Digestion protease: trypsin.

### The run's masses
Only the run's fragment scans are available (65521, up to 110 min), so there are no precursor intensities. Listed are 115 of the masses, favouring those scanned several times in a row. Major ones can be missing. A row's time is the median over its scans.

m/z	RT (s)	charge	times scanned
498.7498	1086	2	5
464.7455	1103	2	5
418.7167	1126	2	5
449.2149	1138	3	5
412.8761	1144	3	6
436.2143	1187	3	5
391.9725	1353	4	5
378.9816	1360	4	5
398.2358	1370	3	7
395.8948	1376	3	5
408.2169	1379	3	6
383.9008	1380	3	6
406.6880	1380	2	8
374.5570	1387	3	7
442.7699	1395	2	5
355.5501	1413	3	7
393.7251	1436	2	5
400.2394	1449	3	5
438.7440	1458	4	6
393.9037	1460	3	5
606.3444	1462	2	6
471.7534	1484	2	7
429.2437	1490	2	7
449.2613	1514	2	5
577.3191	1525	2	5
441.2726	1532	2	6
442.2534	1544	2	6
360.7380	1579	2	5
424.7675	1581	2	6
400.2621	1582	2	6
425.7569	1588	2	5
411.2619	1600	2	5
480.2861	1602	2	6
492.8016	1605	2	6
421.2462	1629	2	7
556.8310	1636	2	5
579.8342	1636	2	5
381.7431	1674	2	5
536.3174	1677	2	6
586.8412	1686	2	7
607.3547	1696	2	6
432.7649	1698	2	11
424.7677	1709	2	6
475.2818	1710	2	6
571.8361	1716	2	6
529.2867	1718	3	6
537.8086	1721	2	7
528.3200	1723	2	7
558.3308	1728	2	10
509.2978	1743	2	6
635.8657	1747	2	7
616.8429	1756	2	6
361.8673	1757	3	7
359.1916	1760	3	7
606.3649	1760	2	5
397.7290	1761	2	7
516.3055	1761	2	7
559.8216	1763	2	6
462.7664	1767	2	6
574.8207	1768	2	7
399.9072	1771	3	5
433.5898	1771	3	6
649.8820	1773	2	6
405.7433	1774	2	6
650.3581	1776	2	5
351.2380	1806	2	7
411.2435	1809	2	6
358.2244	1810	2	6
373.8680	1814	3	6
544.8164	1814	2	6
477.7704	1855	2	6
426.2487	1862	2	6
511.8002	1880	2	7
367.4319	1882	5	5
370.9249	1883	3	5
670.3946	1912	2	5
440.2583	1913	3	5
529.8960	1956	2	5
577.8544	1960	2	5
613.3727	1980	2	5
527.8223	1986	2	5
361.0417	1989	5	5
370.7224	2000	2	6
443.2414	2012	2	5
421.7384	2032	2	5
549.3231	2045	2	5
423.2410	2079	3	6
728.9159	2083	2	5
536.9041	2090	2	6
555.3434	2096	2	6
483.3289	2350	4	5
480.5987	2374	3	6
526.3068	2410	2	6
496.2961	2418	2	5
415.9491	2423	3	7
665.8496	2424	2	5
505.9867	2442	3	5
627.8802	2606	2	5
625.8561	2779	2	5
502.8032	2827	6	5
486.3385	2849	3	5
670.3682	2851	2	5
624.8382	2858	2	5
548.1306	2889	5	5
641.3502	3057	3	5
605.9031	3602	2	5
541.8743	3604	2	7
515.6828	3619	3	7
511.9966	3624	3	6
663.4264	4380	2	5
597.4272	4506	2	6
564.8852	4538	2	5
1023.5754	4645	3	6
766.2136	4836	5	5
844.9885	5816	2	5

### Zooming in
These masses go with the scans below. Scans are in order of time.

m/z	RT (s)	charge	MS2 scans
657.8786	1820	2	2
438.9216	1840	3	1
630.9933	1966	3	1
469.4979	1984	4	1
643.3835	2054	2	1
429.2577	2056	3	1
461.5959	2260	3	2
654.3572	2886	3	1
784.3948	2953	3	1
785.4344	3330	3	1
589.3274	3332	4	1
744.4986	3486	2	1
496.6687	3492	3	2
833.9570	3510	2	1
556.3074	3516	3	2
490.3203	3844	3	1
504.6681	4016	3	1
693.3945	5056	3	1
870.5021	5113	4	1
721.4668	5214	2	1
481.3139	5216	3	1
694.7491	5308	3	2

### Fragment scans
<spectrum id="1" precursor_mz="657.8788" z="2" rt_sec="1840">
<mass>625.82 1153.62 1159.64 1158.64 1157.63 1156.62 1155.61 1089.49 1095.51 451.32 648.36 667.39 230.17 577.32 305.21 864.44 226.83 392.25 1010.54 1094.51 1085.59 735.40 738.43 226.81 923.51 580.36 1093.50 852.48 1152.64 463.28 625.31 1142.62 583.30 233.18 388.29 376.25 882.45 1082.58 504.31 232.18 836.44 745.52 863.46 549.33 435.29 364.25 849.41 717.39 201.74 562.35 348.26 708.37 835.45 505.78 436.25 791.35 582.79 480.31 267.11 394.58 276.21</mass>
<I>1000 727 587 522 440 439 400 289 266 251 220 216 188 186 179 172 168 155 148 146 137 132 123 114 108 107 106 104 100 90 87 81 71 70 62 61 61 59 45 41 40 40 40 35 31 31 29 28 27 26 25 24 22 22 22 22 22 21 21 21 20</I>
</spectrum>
Peak assignments: 451.32 = y1 +K[TMTpro], 580.36 = y2 +E, 667.39 = y3 +S, 738.43 = y4 +A, 852.48 = y5 +N, 923.51 = y6 +A, 392.25 = b1 +[TMTpro]-S, 463.28 = b2 +A, 577.32 = b3 +N, 648.36 = b4 +A, 735.40 = b5 +S, 864.44 = b6 +E, 562.35 = y2-H2O, 835.45 = y5-NH3, 364.25 = a1, 435.29 = a2, 549.33 = a3, 836.44 = a6, 305.21 = intact tag
Call: [TMTpro]-SANASEK[TMTpro] (99%)

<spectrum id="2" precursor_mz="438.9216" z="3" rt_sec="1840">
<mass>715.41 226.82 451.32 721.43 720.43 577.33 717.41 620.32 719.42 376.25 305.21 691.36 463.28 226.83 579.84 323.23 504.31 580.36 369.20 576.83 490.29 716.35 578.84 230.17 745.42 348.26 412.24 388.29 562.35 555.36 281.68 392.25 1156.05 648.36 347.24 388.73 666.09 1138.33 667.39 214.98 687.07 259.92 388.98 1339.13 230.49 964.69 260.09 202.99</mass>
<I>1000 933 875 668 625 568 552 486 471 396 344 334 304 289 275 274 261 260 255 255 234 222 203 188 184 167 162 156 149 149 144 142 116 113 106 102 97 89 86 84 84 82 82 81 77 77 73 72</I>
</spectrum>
The same neutral mass as scan 1, at another charge and at about the same time. The peaks in common include that scan's b1, b2, b3, b4, y1, y2 and y3.
Peak assignments: 451.32 = y1 +K[TMTpro], 580.36 = y2 +E, 667.39 = y3 +S, 392.25 = b1 +[TMTpro]-S, 463.28 = b2 +A, 577.33 = b3 +N, 648.36 = b4 +A, 562.35 = y2-H2O, 281.68 = y2-H2O²⁺, 305.21 = intact tag
Call: [TMTpro]-SANASEK[TMTpro] (98%)

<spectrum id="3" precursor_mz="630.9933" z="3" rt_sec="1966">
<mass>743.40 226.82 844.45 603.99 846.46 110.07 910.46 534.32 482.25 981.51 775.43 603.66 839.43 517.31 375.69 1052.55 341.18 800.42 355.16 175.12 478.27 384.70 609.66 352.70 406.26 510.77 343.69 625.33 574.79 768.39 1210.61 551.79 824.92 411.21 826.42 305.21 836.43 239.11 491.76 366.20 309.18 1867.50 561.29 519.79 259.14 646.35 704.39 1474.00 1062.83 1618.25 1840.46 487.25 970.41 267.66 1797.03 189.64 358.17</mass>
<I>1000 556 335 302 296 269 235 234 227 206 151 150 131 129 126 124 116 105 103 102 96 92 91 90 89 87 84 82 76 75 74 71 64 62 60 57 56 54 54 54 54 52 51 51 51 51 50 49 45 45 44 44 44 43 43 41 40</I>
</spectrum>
Peak assignments: 175.12 = y1 +R, 517.31 = y4 +QIT, 646.35 = y5 +E, 743.40 = y6 +P, 844.45 = y7 +T, 981.51 = y8 +H, 1052.55 = y9 +A, 1210.61 = y11 +SA, 406.26 = b1 +[TMTpro]-T, 534.32 = b2 +Q, 768.39 = b4 +M[Oxidation]S, 839.43 = b5 +A, 910.46 = b6 +A, 574.79 = b8²⁺ +HT, 259.14 = y2-NH3, 482.25 = y8-H2O²⁺, 704.39 = b4-CH4SO, 775.43 = b5-CH4SO, 846.46 = b6-CH4SO, 609.66 = precursor-CH4SO³⁺, 239.11 = HT internal, 355.16 = PEQ internal, 110.07 = imm H, 305.21 = intact tag
Call: [TMTpro]-TQM[Oxidation]SAAHTPEQITR (99%)

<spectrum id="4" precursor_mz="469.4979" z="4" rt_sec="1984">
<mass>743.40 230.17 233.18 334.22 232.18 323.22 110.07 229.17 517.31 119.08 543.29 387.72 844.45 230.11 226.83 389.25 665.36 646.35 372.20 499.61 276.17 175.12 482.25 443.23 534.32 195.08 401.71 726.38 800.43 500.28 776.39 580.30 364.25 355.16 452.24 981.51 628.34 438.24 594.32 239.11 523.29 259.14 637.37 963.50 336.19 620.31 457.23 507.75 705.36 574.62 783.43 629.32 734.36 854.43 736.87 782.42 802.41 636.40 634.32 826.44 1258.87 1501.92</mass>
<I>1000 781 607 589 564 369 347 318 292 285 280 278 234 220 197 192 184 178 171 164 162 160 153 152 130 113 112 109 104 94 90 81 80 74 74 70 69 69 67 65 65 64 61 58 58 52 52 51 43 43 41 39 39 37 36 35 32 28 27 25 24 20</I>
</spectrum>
Against scan 3, this peptide measures about 16.00 Da lighter. The peaks in common include that scan's b2, y1, y4, y5, y6, y7 and y8.
Peak assignments: 175.12 = y1 +R, 276.17 = y2 +T, 389.25 = y3 +I, 517.31 = y4 +Q, 646.35 = y5 +E, 743.40 = y6 +P, 372.20 = y6²⁺, 844.45 = y7 +T, 981.51 = y8 +H, 534.32 = b2 +[TMTpro]-TQ, 665.36 = b3 +M, 259.14 = y2-NH3, 500.28 = y4-NH3, 628.34 = y5-H2O, 629.32 = y5-NH3, 726.38 = y6-NH3, 826.44 = y7-H2O, 963.50 = y8-H2O, 482.25 = y8-H2O²⁺, 507.75 = b7-NH3²⁺, 637.37 = a3, 230.11 = SAA internal, 355.16 = PEQ internal, 110.07 = imm H
Call: [TMTpro]-TQMSAAHTPEQITR (99%)

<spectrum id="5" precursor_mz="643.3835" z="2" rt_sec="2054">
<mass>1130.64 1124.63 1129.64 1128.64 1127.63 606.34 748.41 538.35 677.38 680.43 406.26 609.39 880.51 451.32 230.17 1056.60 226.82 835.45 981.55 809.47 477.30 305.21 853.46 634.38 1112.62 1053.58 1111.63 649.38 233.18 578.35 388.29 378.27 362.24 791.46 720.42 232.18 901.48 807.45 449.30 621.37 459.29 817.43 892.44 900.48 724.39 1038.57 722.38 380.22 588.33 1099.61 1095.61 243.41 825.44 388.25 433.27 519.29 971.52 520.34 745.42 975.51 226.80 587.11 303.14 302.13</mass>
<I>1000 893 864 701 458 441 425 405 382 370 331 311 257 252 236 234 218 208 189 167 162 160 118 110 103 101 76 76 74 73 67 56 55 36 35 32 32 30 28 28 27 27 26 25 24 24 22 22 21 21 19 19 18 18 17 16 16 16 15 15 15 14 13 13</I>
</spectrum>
Peak assignments: 451.32 = y1 +K[TMTpro], 538.35 = y2 +S, 609.39 = y3 +A, 680.43 = y4 +A, 809.47 = y5 +E, 880.51 = y6 +A, 406.26 = b1 +[TMTpro]-T, 477.30 = b2 +A, 606.34 = b3 +E, 677.38 = b4 +A, 748.41 = b5 +A, 835.45 = b6 +S, 520.34 = y2-H2O, 791.46 = y5-H2O, 459.29 = b2-H2O, 588.33 = b3-H2O, 817.43 = b6-H2O, 378.27 = a1, 449.30 = a2, 578.35 = a3, 649.38 = a4, 720.42 = a5, 807.45 = a6, 634.38 = precursor-H2O²⁺, 305.21 = intact tag
Call: [TMTpro]-TAEAASK[TMTpro] (99%)

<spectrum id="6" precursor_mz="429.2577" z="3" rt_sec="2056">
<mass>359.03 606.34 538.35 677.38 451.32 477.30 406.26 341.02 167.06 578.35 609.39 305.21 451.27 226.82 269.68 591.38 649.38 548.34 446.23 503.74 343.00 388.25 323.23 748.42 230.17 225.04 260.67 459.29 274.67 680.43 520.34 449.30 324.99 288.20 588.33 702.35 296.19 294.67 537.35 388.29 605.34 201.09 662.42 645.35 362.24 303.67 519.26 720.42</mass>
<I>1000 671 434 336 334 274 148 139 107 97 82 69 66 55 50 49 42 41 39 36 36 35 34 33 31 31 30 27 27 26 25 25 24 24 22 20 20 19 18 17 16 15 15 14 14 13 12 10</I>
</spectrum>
Same neutral mass as scan 5, in a different charge state and at about the same time. Recurring here: that scan's b2, b3, b4, b5, y1, y2, y3 and y4.
Peak assignments: 451.32 = y1 +K[TMTpro], 538.35 = y2 +S, 269.68 = y2²⁺, 609.39 = y3 +A, 680.43 = y4 +A, 406.26 = b1 +[TMTpro]-T, 477.30 = b2 +A, 606.34 = b3 +E, 677.38 = b4 +A, 748.42 = b5 +A, 520.34 = y2-H2O, 260.67 = y2-H2O²⁺, 591.38 = y3-H2O, 296.19 = y3-H2O²⁺, 662.42 = y4-H2O, 459.29 = b2-H2O, 588.33 = b3-H2O, 449.30 = a2, 578.35 = a3, 649.38 = a4, 720.42 = a5, 201.09 = AE internal, 305.21 = intact tag
Call: [TMTpro]-TAEAASK[TMTpro] (99%)

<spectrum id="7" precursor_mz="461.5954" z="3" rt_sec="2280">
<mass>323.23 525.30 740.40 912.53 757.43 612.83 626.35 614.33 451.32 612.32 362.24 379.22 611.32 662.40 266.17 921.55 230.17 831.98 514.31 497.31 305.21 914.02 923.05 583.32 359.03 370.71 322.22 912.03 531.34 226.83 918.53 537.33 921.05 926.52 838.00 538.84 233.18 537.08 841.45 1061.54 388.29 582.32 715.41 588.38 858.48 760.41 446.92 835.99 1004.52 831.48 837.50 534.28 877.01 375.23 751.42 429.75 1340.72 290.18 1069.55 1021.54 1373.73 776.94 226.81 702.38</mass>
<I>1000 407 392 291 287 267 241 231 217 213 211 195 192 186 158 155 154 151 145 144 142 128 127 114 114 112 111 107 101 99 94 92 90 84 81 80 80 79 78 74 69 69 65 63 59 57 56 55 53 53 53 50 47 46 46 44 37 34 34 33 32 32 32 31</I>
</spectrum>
Peak assignments: 531.34 = y4, 266.17 = y4²⁺, 757.43 = y6 +PE, 379.22 = y6²⁺, 858.48 = y7 +T, 429.75 = y7²⁺, 1021.54 = y8 +Y, 362.24 = b1 +[TMTpro]-G, 525.30 = b2 +Y, 626.35 = b3 +T, 514.31 = y4-NH3, 740.40 = y6-NH3, 370.71 = y6-NH3²⁺, 841.45 = y7-NH3, 1004.52 = y8-NH3, 497.31 = a2, 583.32 = PESIR internal, 305.21 = intact tag
Call: [TMTpro]-GYTPESIRR (98%)

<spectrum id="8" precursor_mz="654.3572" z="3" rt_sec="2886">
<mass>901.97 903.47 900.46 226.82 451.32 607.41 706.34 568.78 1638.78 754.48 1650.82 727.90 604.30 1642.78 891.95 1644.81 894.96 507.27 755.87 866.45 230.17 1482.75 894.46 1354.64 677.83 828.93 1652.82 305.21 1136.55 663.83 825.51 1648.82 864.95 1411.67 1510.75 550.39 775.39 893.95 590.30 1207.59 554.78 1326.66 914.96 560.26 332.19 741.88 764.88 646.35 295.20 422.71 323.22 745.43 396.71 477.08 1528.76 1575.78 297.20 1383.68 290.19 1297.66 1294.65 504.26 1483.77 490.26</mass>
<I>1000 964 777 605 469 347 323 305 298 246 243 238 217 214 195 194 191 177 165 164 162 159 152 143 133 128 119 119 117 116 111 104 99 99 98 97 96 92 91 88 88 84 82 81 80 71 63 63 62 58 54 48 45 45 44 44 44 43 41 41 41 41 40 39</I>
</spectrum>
Peak assignments: 451.32 = y1 +K[TMTpro], 550.39 = y2 +V, 607.41 = y3 +G, 754.48 = y4 +F, 825.51 = y5 +A, 727.90 = y10²⁺, 507.27 = b2 +[TMTpro]-SD, 332.19 = b3²⁺ +R, 396.71 = b4²⁺ +E, 504.26 = b6²⁺ +SQ, 1136.55 = b7 +E, 568.78 = b7²⁺, 1207.59 = b8 +A, 604.30 = b8²⁺, 677.83 = b9²⁺ +F, 1411.67 = b10 +G, 706.34 = b10²⁺, 1510.75 = b11 +V, 755.87 = b11²⁺, 646.35 = b3-NH3, 775.39 = b4-NH3, 560.26 = b7-NH3²⁺, 1383.68 = a10, 1482.75 = a11, 305.21 = intact tag
Call: [TMTpro]-SDRESQEAFGVK[TMTpro] (99%)

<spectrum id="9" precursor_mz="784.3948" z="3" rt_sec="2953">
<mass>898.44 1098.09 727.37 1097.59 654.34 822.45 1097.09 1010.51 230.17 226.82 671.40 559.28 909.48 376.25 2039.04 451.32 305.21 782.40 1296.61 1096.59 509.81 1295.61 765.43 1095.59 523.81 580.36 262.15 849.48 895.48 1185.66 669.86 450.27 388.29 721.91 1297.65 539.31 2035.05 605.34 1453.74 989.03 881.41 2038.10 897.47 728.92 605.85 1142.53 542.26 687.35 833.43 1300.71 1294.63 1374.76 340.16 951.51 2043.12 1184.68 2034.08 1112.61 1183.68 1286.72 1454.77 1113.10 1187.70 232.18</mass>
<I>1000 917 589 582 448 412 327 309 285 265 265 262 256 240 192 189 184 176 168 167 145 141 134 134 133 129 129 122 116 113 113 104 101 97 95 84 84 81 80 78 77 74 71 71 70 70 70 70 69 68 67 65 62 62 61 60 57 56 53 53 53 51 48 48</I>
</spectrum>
Peak assignments: 262.15 = y2 +SR, 559.28 = y5 +PAE, 687.35 = y6 +Q, 898.44 = y8 +PN, 450.27 = b6²⁺, 523.81 = b7²⁺ +F, 605.34 = b8²⁺ +Y, 669.86 = b9²⁺ +E, 1453.74 = b10 +D, 727.37 = b10²⁺, 542.26 = y5-NH3, 881.41 = y8-NH3, 340.16 = PNQ internal, 305.21 = intact tag
Call: [TMTpro]-RPAGVNFYEDPNQPAESR (90%)

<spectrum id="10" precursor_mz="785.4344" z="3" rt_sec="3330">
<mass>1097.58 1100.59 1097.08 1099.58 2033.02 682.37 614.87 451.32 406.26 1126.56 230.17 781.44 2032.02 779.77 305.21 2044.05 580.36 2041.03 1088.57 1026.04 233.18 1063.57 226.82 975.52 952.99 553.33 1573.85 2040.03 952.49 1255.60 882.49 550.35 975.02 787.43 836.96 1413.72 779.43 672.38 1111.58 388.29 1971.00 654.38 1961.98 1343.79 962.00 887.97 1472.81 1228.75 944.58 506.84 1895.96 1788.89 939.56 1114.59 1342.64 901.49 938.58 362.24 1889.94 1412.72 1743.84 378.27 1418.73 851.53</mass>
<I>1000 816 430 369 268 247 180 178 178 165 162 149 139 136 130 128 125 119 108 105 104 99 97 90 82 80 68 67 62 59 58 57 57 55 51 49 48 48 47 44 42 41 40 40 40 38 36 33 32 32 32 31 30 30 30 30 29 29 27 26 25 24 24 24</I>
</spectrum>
Peak assignments: 451.32 = y1 +K[TMTpro], 580.36 = y2 +E, 506.84 = y3²⁺ +K[TMTpro], 550.35 = y4²⁺ +S, 1228.75 = y5 +E, 614.87 = y5²⁺, 672.38 = y6²⁺ +D, 1472.81 = y7 +E, 1573.85 = y8 +T, 787.43 = y8²⁺, 836.96 = y9²⁺ +V, 901.49 = y10²⁺ +E, 975.02 = y11²⁺ +F, 406.26 = b1 +[TMTpro]-T, 553.33 = b2 +F, 682.37 = b3 +E, 781.44 = b4 +V, 882.49 = b5 +T, 1126.56 = b7 +ED, 1255.60 = b8 +E, 1342.64 = b9 +S, 887.97 = b10²⁺ +K[TMTpro], 952.49 = b11²⁺ +E, 378.27 = a1, 654.38 = a3, 779.43 = precursor-H2O³⁺, 779.77 = precursor-NH3³⁺, 305.21 = intact tag, 952.99 = b11²⁺ iso1, 975.52 = y11²⁺ iso1
Call: [TMTpro]-TFEVTEDESK[TMTpro]EK[TMTpro] (99%)

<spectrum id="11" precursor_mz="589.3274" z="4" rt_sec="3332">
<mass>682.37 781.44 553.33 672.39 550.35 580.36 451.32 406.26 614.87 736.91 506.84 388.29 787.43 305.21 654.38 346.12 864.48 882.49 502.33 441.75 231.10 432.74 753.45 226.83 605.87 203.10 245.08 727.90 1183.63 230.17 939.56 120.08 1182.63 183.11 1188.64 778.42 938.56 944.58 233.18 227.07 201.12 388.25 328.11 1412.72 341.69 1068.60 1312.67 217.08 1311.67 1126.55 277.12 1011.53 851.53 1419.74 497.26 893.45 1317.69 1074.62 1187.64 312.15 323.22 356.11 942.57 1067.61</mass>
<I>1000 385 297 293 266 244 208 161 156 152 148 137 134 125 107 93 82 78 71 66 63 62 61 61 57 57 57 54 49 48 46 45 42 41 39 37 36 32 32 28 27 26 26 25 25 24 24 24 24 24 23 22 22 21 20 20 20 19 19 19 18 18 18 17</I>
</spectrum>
Same neutral mass as scan 10, in a different charge state and at about the same time. Shared peaks include scan 10's b7, y1, y2, y3²⁺, y4²⁺, y5²⁺, y6²⁺ and y8²⁺.
Peak assignments: 451.32 = y1 +K[TMTpro], 580.36 = y2 +E, 506.84 = y3²⁺ +K[TMTpro], 550.35 = y4²⁺ +S, 614.87 = y5²⁺ +E, 672.39 = y6²⁺ +D, 736.91 = y7²⁺ +E, 787.43 = y8²⁺ +T, 406.26 = b1 +[TMTpro]-T, 553.33 = b2 +F, 682.37 = b3 +E, 781.44 = b4 +V, 882.49 = b5 +T, 1011.53 = b6 +E, 1126.55 = b7 +D, 605.87 = y5-H2O²⁺, 727.90 = y7-H2O²⁺, 778.42 = y8-H2O²⁺, 864.48 = b5-H2O, 654.38 = a3, 753.45 = a4, 183.11 = VT-H2O internal, 201.12 = VT internal, 203.10 = TE-CO internal, 217.08 = ES internal, 227.07 = ED-H2O internal, 231.10 = TE internal, 245.08 = ED internal, 277.12 = FE internal, 328.11 = TED-H2O internal, 346.12 = TED internal, 120.08 = imm F, 305.21 = intact tag
Call: [TMTpro]-TFEVTEDESK[TMTpro]EK[TMTpro] (99%)

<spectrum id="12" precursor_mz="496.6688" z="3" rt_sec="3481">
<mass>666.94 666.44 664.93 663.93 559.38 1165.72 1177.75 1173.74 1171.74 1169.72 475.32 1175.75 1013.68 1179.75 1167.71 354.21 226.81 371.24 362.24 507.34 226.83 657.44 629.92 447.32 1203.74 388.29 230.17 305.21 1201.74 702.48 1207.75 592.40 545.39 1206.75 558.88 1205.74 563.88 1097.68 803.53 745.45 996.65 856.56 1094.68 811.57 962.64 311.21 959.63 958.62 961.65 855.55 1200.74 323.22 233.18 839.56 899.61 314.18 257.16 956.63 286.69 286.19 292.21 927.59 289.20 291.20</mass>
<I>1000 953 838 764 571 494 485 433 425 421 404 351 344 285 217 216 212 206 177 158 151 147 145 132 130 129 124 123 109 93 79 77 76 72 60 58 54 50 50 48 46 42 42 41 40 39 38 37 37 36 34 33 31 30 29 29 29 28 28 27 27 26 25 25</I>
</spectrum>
Peak assignments: 371.24 = y3 +PVR, 1013.68 = y6 +PLK[TMTpro], 507.34 = y6²⁺, 563.88 = y7²⁺ +L, 362.24 = b1 +[TMTpro]-G, 475.32 = b2 +L, 559.38 = b5²⁺ +PLK[TMTpro], 657.44 = b7²⁺ +PV, 257.16 = y2-NH3, 354.21 = y3-NH3, 899.61 = y5-NH3, 996.65 = y6-NH3, 447.32 = a2, 305.21 = intact tag
Call: [TMTpro]-GLPLK[TMTpro]PVR (99%)

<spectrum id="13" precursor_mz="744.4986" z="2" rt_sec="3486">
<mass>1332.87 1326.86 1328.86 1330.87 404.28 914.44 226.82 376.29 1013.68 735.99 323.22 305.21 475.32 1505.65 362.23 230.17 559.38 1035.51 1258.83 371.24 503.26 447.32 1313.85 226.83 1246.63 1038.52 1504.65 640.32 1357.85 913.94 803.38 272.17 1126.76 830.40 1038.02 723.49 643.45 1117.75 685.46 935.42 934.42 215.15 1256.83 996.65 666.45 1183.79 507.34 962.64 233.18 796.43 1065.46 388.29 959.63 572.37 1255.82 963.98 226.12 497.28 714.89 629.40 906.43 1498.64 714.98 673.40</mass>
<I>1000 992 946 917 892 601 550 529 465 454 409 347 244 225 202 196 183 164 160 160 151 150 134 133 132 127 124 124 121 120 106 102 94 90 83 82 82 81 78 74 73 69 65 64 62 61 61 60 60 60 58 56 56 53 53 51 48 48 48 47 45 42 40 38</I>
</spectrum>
The same neutral mass as scan 12, in a different charge state and at about the same time. The peaks in common include that scan's b1, b2, b5²⁺, y3, y6 and y6²⁺.
Peak assignments: 371.24 = y3 +PVR, 1013.68 = y6 +PLK[TMTpro], 507.34 = y6²⁺, 1126.76 = y7 +L, 362.23 = b1 +[TMTpro]-G, 475.32 = b2 +L, 572.37 = b3 +P, 685.46 = b4 +L, 1117.75 = b5 +K[TMTpro], 559.38 = b5²⁺, 996.65 = y6-NH3, 447.32 = a2, 735.99 = precursor-NH3²⁺, 305.21 = intact tag
Call: [TMTpro]-GLPLK[TMTpro]PVR (99%)

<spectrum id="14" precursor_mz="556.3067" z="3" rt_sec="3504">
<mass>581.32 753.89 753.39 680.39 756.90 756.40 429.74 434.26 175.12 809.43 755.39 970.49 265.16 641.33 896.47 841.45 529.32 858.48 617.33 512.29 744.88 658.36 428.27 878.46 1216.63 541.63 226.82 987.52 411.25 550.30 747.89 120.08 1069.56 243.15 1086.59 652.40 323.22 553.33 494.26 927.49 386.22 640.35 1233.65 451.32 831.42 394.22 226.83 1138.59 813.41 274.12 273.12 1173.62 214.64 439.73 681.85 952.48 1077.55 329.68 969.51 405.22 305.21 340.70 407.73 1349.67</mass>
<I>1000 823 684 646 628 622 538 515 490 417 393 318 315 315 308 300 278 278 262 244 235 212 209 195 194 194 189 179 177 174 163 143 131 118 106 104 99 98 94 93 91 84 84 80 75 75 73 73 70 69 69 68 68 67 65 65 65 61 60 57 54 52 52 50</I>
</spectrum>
Peak assignments: 175.12 = y1 +R, 428.27 = y3 +PR, 214.64 = y3²⁺, 529.32 = y4 +T, 265.16 = y4²⁺, 658.36 = y5 +E, 329.68 = y5²⁺, 386.22 = y6²⁺ +L, 858.48 = y7 +S, 429.74 = y7²⁺, 987.52 = y8 +E, 494.26 = y8²⁺, 1086.59 = y9 +V, 1233.65 = y10 +F, 617.33 = y10²⁺, 434.26 = b1 +[TMTpro]-E, 581.32 = b2 +F, 680.39 = b3 +V, 809.43 = b4 +E, 896.47 = b5 +S, 1138.59 = b7 +LE, 411.25 = y3-NH3, 512.29 = y4-NH3, 640.35 = y5-H2O, 641.33 = y5-NH3, 841.45 = y7-NH3, 969.51 = y8-H2O, 970.49 = y8-NH3, 1069.56 = y9-NH3, 1216.63 = y10-NH3, 878.46 = b5-H2O, 553.33 = a2, 652.40 = a3, 550.30 = precursor-H2O³⁺, 120.08 = imm F, 305.21 = intact tag
Call: [TMTpro]-EFVESLETPRR (99%)

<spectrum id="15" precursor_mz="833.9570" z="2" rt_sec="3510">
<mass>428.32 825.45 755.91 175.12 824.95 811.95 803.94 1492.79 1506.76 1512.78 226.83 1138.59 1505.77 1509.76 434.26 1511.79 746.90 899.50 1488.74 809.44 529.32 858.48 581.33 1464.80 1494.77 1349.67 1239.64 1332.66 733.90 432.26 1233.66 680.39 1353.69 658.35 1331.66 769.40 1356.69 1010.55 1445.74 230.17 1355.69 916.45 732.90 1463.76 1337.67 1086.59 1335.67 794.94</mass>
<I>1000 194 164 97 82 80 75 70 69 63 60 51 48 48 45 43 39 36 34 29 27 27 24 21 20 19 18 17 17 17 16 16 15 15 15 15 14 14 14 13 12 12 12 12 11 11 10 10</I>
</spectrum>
The same neutral mass as scan 14, at another charge and at about the same time. Recurring here: that scan's b3, b4, b7, y1, y4, y7, y9 and y10.
Peak assignments: 175.12 = y1 +R, 529.32 = y4 +TPR, 858.48 = y7 +SLE, 1086.59 = y9 +VE, 1233.66 = y10 +F, 434.26 = b1 +[TMTpro]-E, 581.33 = b2 +F, 680.39 = b3 +V, 809.44 = b4 +E, 1138.59 = b7 +SLE, 1239.64 = b8 +T, 1492.79 = b10 +PR, 746.90 = b10²⁺, 1464.80 = a10, 824.95 = precursor-H2O²⁺, 825.45 = precursor-NH3²⁺
Call: [TMTpro]-EFVESLETPRR (99%)

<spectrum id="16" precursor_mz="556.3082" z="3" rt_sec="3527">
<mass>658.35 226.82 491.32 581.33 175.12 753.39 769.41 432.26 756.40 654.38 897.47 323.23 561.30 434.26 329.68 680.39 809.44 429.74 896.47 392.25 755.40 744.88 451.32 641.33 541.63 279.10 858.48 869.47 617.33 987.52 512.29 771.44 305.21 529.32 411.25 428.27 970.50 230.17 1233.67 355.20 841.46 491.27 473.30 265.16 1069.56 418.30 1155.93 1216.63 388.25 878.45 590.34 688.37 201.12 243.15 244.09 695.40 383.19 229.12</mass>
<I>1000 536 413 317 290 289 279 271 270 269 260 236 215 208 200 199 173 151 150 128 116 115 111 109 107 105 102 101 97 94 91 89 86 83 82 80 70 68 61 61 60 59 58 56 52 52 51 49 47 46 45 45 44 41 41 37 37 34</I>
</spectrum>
Same neutral mass as scan 15, at another charge and at about the same time. Recurring here: scan 15's b1, b2, b3, b4, y1, y4, y7 and y10.
Peak assignments: 175.12 = y1 +R, 428.27 = y3 +PR, 529.32 = y4 +T, 265.16 = y4²⁺, 329.68 = y5²⁺ +E, 771.44 = y6 +L, 858.48 = y7 +S, 429.74 = y7²⁺, 987.52 = y8 +E, 1233.67 = y10 +FV, 617.33 = y10²⁺, 434.26 = b1 +[TMTpro]-E, 581.33 = b2 +F, 680.39 = b3 +V, 809.44 = b4 +E, 896.47 = b5 +S, 411.25 = y3-NH3, 512.29 = y4-NH3, 641.33 = y5-NH3, 841.46 = y7-NH3, 970.50 = y8-NH3, 1069.56 = y9-NH3, 1216.63 = y10-NH3, 878.45 = b5-H2O, 201.12 = SL internal, 229.12 = VE internal, 305.21 = intact tag
Call: [TMTpro]-EFVESLETPRR (99%)

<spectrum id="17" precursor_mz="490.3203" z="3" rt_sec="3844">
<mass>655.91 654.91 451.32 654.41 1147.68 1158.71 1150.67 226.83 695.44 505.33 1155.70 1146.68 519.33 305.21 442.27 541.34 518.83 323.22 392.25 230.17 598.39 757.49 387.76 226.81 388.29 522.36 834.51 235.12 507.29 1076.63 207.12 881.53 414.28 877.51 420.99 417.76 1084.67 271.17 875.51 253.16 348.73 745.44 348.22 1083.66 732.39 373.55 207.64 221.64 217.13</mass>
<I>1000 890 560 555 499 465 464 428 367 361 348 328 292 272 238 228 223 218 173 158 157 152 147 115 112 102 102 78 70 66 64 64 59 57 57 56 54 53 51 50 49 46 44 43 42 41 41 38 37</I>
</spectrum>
Peak assignments: 451.32 = y1 +K[TMTpro], 598.39 = y2 +F, 695.44 = y3 +P, 348.22 = y3²⁺, 392.25 = b1 +[TMTpro]-S, 505.33 = b2 +L, 387.76 = b4²⁺ +IR, 834.51 = y4-NH3, 417.76 = y4-NH3²⁺, 757.49 = b4-NH3, 305.21 = intact tag
Call: [TMTpro]-SLIRPFK[TMTpro] (85%)

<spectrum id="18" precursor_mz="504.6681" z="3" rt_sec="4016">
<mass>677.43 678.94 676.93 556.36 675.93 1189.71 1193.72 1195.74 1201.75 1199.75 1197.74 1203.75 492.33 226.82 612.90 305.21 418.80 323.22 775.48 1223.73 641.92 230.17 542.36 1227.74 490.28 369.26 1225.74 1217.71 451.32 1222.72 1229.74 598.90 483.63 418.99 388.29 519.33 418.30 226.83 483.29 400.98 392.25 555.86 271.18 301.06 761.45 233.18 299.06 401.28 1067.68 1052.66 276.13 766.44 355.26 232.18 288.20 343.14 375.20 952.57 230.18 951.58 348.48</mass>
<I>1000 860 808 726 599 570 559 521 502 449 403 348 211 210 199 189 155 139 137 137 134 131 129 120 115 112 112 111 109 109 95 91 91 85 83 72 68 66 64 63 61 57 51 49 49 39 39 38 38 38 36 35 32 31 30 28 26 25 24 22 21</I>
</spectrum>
Peak assignments: 288.20 = y2 +IR, 401.28 = y3 +I, 775.48 = y6 +VFQ, 369.26 = b1²⁺ +[TMTpro]-K[TMTpro], 418.80 = b2²⁺ +V, 492.33 = b3²⁺ +F, 556.36 = b4²⁺ +Q, 612.90 = b5²⁺ +I, 271.18 = y2-NH3, 305.21 = intact tag
Call: [TMTpro]-K[TMTpro]VFQIIR (60%)

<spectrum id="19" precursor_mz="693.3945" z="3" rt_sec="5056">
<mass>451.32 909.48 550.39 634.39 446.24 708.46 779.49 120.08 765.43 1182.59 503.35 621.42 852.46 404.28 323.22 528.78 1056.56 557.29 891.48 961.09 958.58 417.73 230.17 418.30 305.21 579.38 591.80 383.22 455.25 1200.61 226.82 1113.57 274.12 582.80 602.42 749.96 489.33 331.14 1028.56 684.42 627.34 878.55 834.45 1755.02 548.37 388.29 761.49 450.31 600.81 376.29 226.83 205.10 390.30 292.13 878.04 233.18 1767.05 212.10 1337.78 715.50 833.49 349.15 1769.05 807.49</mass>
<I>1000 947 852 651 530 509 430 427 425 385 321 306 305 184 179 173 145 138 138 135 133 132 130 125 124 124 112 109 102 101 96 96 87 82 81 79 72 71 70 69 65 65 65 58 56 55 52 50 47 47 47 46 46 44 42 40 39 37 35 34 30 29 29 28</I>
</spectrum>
Peak assignments: 451.32 = y1 +K[TMTpro], 550.39 = y2 +V, 621.42 = y3 +A, 708.46 = y4 +S, 779.49 = y5 +A, 404.28 = b1 +[TMTpro]-V, 503.35 = b2 +V, 634.39 = b3 +M, 765.43 = b4 +M, 852.46 = b5 +S, 909.48 = b6 +G, 1056.56 = b7 +F, 1113.57 = b8 +G, 1200.61 = b9 +S, 761.49 = y5-H2O, 834.45 = b5-H2O, 891.48 = b6-H2O, 1182.59 = b9-H2O, 376.29 = a1, 1028.56 = a7, 205.10 = GF internal, 274.12 = SGF-H2O internal, 292.13 = SGF internal, 349.15 = SGFG internal, 120.08 = imm F, 305.21 = intact tag
Call: [TMTpro]-VVMMSGFGSVASAVK[TMTpro] (99%)

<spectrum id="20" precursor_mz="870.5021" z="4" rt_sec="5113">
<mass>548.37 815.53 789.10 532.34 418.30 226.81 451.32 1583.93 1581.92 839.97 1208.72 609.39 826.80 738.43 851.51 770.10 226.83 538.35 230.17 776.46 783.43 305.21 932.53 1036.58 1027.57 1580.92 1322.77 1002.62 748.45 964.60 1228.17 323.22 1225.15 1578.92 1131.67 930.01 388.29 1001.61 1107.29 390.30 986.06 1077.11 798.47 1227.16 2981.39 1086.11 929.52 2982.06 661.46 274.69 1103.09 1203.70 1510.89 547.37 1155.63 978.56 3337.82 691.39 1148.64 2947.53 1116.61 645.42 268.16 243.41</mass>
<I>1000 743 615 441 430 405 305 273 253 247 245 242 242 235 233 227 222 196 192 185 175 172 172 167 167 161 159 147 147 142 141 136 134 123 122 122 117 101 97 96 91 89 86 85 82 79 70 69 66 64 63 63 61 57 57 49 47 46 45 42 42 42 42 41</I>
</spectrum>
Peak assignments: 451.32 = y1 +K[TMTpro], 548.37 = y2 +P, 274.69 = y2²⁺, 661.46 = y3 +L, 815.53 = y5 +PG, 1001.61 = y6 +W, 418.30 = b1 +[TMTpro]-L, 776.46 = b4 +QTE, 798.47 = b9²⁺, 929.52 = b11²⁺ +DF, 986.06 = b12²⁺ +L, 1036.58 = b13²⁺ +T, 1086.11 = b14²⁺ +V, 770.10 = b15³⁺ +H, 789.10 = b16³⁺ +G, 826.80 = b17³⁺ +L, 1578.92 = b9-NH3, 1027.57 = b13-H2O²⁺, 1077.11 = b14-H2O²⁺, 390.30 = a1, 748.45 = a4, 268.16 = PGL internal, 305.21 = intact tag, 930.01 = b11²⁺ iso1
Call: [TMTpro]-LQTETTNK[TMTpro]ADFLTVHGLWPGLPK[TMTpro] (99%)

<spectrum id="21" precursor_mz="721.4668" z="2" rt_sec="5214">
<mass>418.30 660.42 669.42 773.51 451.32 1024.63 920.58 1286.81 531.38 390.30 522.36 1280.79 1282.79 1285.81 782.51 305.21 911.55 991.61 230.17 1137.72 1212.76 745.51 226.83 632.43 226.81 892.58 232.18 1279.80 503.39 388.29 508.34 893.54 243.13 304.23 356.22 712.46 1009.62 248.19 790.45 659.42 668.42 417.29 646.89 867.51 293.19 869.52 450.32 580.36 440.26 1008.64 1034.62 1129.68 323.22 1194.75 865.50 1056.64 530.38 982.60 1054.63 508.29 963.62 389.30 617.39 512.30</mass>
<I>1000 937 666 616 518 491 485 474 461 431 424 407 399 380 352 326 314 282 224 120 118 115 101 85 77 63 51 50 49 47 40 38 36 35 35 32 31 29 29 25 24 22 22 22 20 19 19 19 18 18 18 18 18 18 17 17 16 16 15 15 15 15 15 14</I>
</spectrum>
Peak assignments: 451.32 = y1 +K[TMTpro], 522.36 = y2 +A, 669.42 = y3 +F, 782.51 = y4 +I, 911.55 = y5 +E, 1024.63 = y6 +I, 418.30 = b1 +[TMTpro]-I, 531.38 = b2 +I, 660.42 = b3 +E, 773.51 = b4 +I, 920.58 = b5 +F, 991.61 = b6 +A, 893.54 = y5-H2O, 390.30 = a1, 503.39 = a2, 632.43 = a3, 745.51 = a4, 892.58 = a5, 963.62 = a6, 712.46 = precursor-H2O²⁺, 243.13 = IE internal, 356.22 = IEI internal, 305.21 = intact tag
Call: [TMTpro]-IIEIFAK[TMTpro] (99%)

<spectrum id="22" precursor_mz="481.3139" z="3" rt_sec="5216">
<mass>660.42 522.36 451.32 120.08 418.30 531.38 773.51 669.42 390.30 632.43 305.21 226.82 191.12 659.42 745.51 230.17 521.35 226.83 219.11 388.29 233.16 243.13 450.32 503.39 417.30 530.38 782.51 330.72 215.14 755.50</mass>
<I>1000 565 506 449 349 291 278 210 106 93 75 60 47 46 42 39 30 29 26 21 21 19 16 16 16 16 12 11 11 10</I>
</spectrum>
The same neutral mass as scan 21, in a different charge state and at about the same time. Shared peaks include that scan's b1, b2, b3, b4, y1, y2, y3 and y4.
Peak assignments: 451.32 = y1 +K[TMTpro], 522.36 = y2 +A, 669.42 = y3 +F, 782.51 = y4 +I, 418.30 = b1 +[TMTpro]-I, 531.38 = b2 +I, 660.42 = b3 +E, 773.51 = b4 +I, 755.50 = b4-H2O, 390.30 = a1, 503.39 = a2, 632.43 = a3, 745.51 = a4, 191.12 = FA-CO internal, 215.14 = IE-CO internal, 219.11 = FA internal, 243.13 = IE internal, 120.08 = imm F, 305.21 = intact tag
Call: [TMTpro]-IIEIFAK[TMTpro] (99%)

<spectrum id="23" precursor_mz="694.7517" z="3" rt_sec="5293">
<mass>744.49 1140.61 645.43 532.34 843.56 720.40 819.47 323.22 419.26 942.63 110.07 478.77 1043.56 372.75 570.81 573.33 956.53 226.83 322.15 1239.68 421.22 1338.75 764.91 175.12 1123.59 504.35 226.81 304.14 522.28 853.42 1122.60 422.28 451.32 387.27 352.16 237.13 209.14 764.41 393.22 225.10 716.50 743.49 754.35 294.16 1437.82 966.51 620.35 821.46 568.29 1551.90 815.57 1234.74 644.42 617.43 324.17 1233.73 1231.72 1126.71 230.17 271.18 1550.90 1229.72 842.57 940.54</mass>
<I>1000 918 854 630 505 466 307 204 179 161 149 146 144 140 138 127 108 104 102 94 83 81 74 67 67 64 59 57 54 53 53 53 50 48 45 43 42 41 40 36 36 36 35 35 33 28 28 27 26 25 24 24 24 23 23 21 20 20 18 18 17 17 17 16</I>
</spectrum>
Peak assignments: 175.12 = y1 +R, 387.27 = y3 +VL, 573.33 = y5 +GE, 720.40 = y6 +F, 819.47 = y7 +V, 956.53 = y8 +H, 478.77 = y8²⁺, 1043.56 = y9 +S, 522.28 = y9²⁺, 1140.61 = y10 +P, 570.81 = y10²⁺, 1239.68 = y11 +V, 620.35 = y11²⁺, 1338.75 = y12 +V, 1437.82 = y13 +V, 1550.90 = y14 +L, 419.26 = b1 +[TMTpro]-N, 532.34 = b2 +I, 645.43 = b3 +L, 744.49 = b4 +V, 843.56 = b5 +V, 942.63 = b6 +V, 1126.71 = b8 +PS, 271.18 = y2-NH3, 1122.60 = y10-H2O, 1123.59 = y10-NH3, 504.35 = a2, 617.43 = a3, 716.50 = a4, 815.57 = a5, 209.14 = HV-CO internal, 225.10 = SH internal, 237.13 = HV internal, 304.14 = PSH-H2O internal, 322.15 = PSH internal, 324.17 = SHV internal, 421.22 = VPSH internal, 568.29 = PSHVF internal, 110.07 = imm H, 1551.90 = y14 iso1
Call: [TMTpro]-NILVVVPSHVFGEVLR (99%)

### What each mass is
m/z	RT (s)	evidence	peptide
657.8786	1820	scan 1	[TMTpro]-SANASEK[TMTpro]
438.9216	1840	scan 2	[TMTpro]-SANASEK[TMTpro]
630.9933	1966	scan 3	[TMTpro]-TQM[Oxidation]SAAHTPEQITR
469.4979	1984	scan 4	[TMTpro]-TQMSAAHTPEQITR
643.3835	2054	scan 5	[TMTpro]-TAEAASK[TMTpro]
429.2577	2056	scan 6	[TMTpro]-TAEAASK[TMTpro]
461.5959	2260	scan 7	[TMTpro]-GYTPESIRR
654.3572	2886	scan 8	[TMTpro]-SDRESQEAFGVK[TMTpro]
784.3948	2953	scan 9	[TMTpro]-RPAGVNFYEDPNQPAESR
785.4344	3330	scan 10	[TMTpro]-TFEVTEDESK[TMTpro]EK[TMTpro]
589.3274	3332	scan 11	[TMTpro]-TFEVTEDESK[TMTpro]EK[TMTpro]
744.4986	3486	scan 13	[TMTpro]-GLPLK[TMTpro]PVR
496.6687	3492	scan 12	[TMTpro]-GLPLK[TMTpro]PVR
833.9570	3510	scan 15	[TMTpro]-EFVESLETPRR
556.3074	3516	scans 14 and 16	[TMTpro]-EFVESLETPRR
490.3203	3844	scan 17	[TMTpro]-SLIRPFK[TMTpro]
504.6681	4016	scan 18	[TMTpro]-K[TMTpro]VFQIIR (uncertain)
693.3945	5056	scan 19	[TMTpro]-VVMMSGFGSVASAVK[TMTpro]
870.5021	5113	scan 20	[TMTpro]-LQTETTNK[TMTpro]ADFLTVHGLWPGLPK[TMTpro]
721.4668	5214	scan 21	[TMTpro]-IIEIFAK[TMTpro]
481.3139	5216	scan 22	[TMTpro]-IIEIFAK[TMTpro]
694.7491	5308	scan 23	[TMTpro]-NILVVVPSHVFGEVLR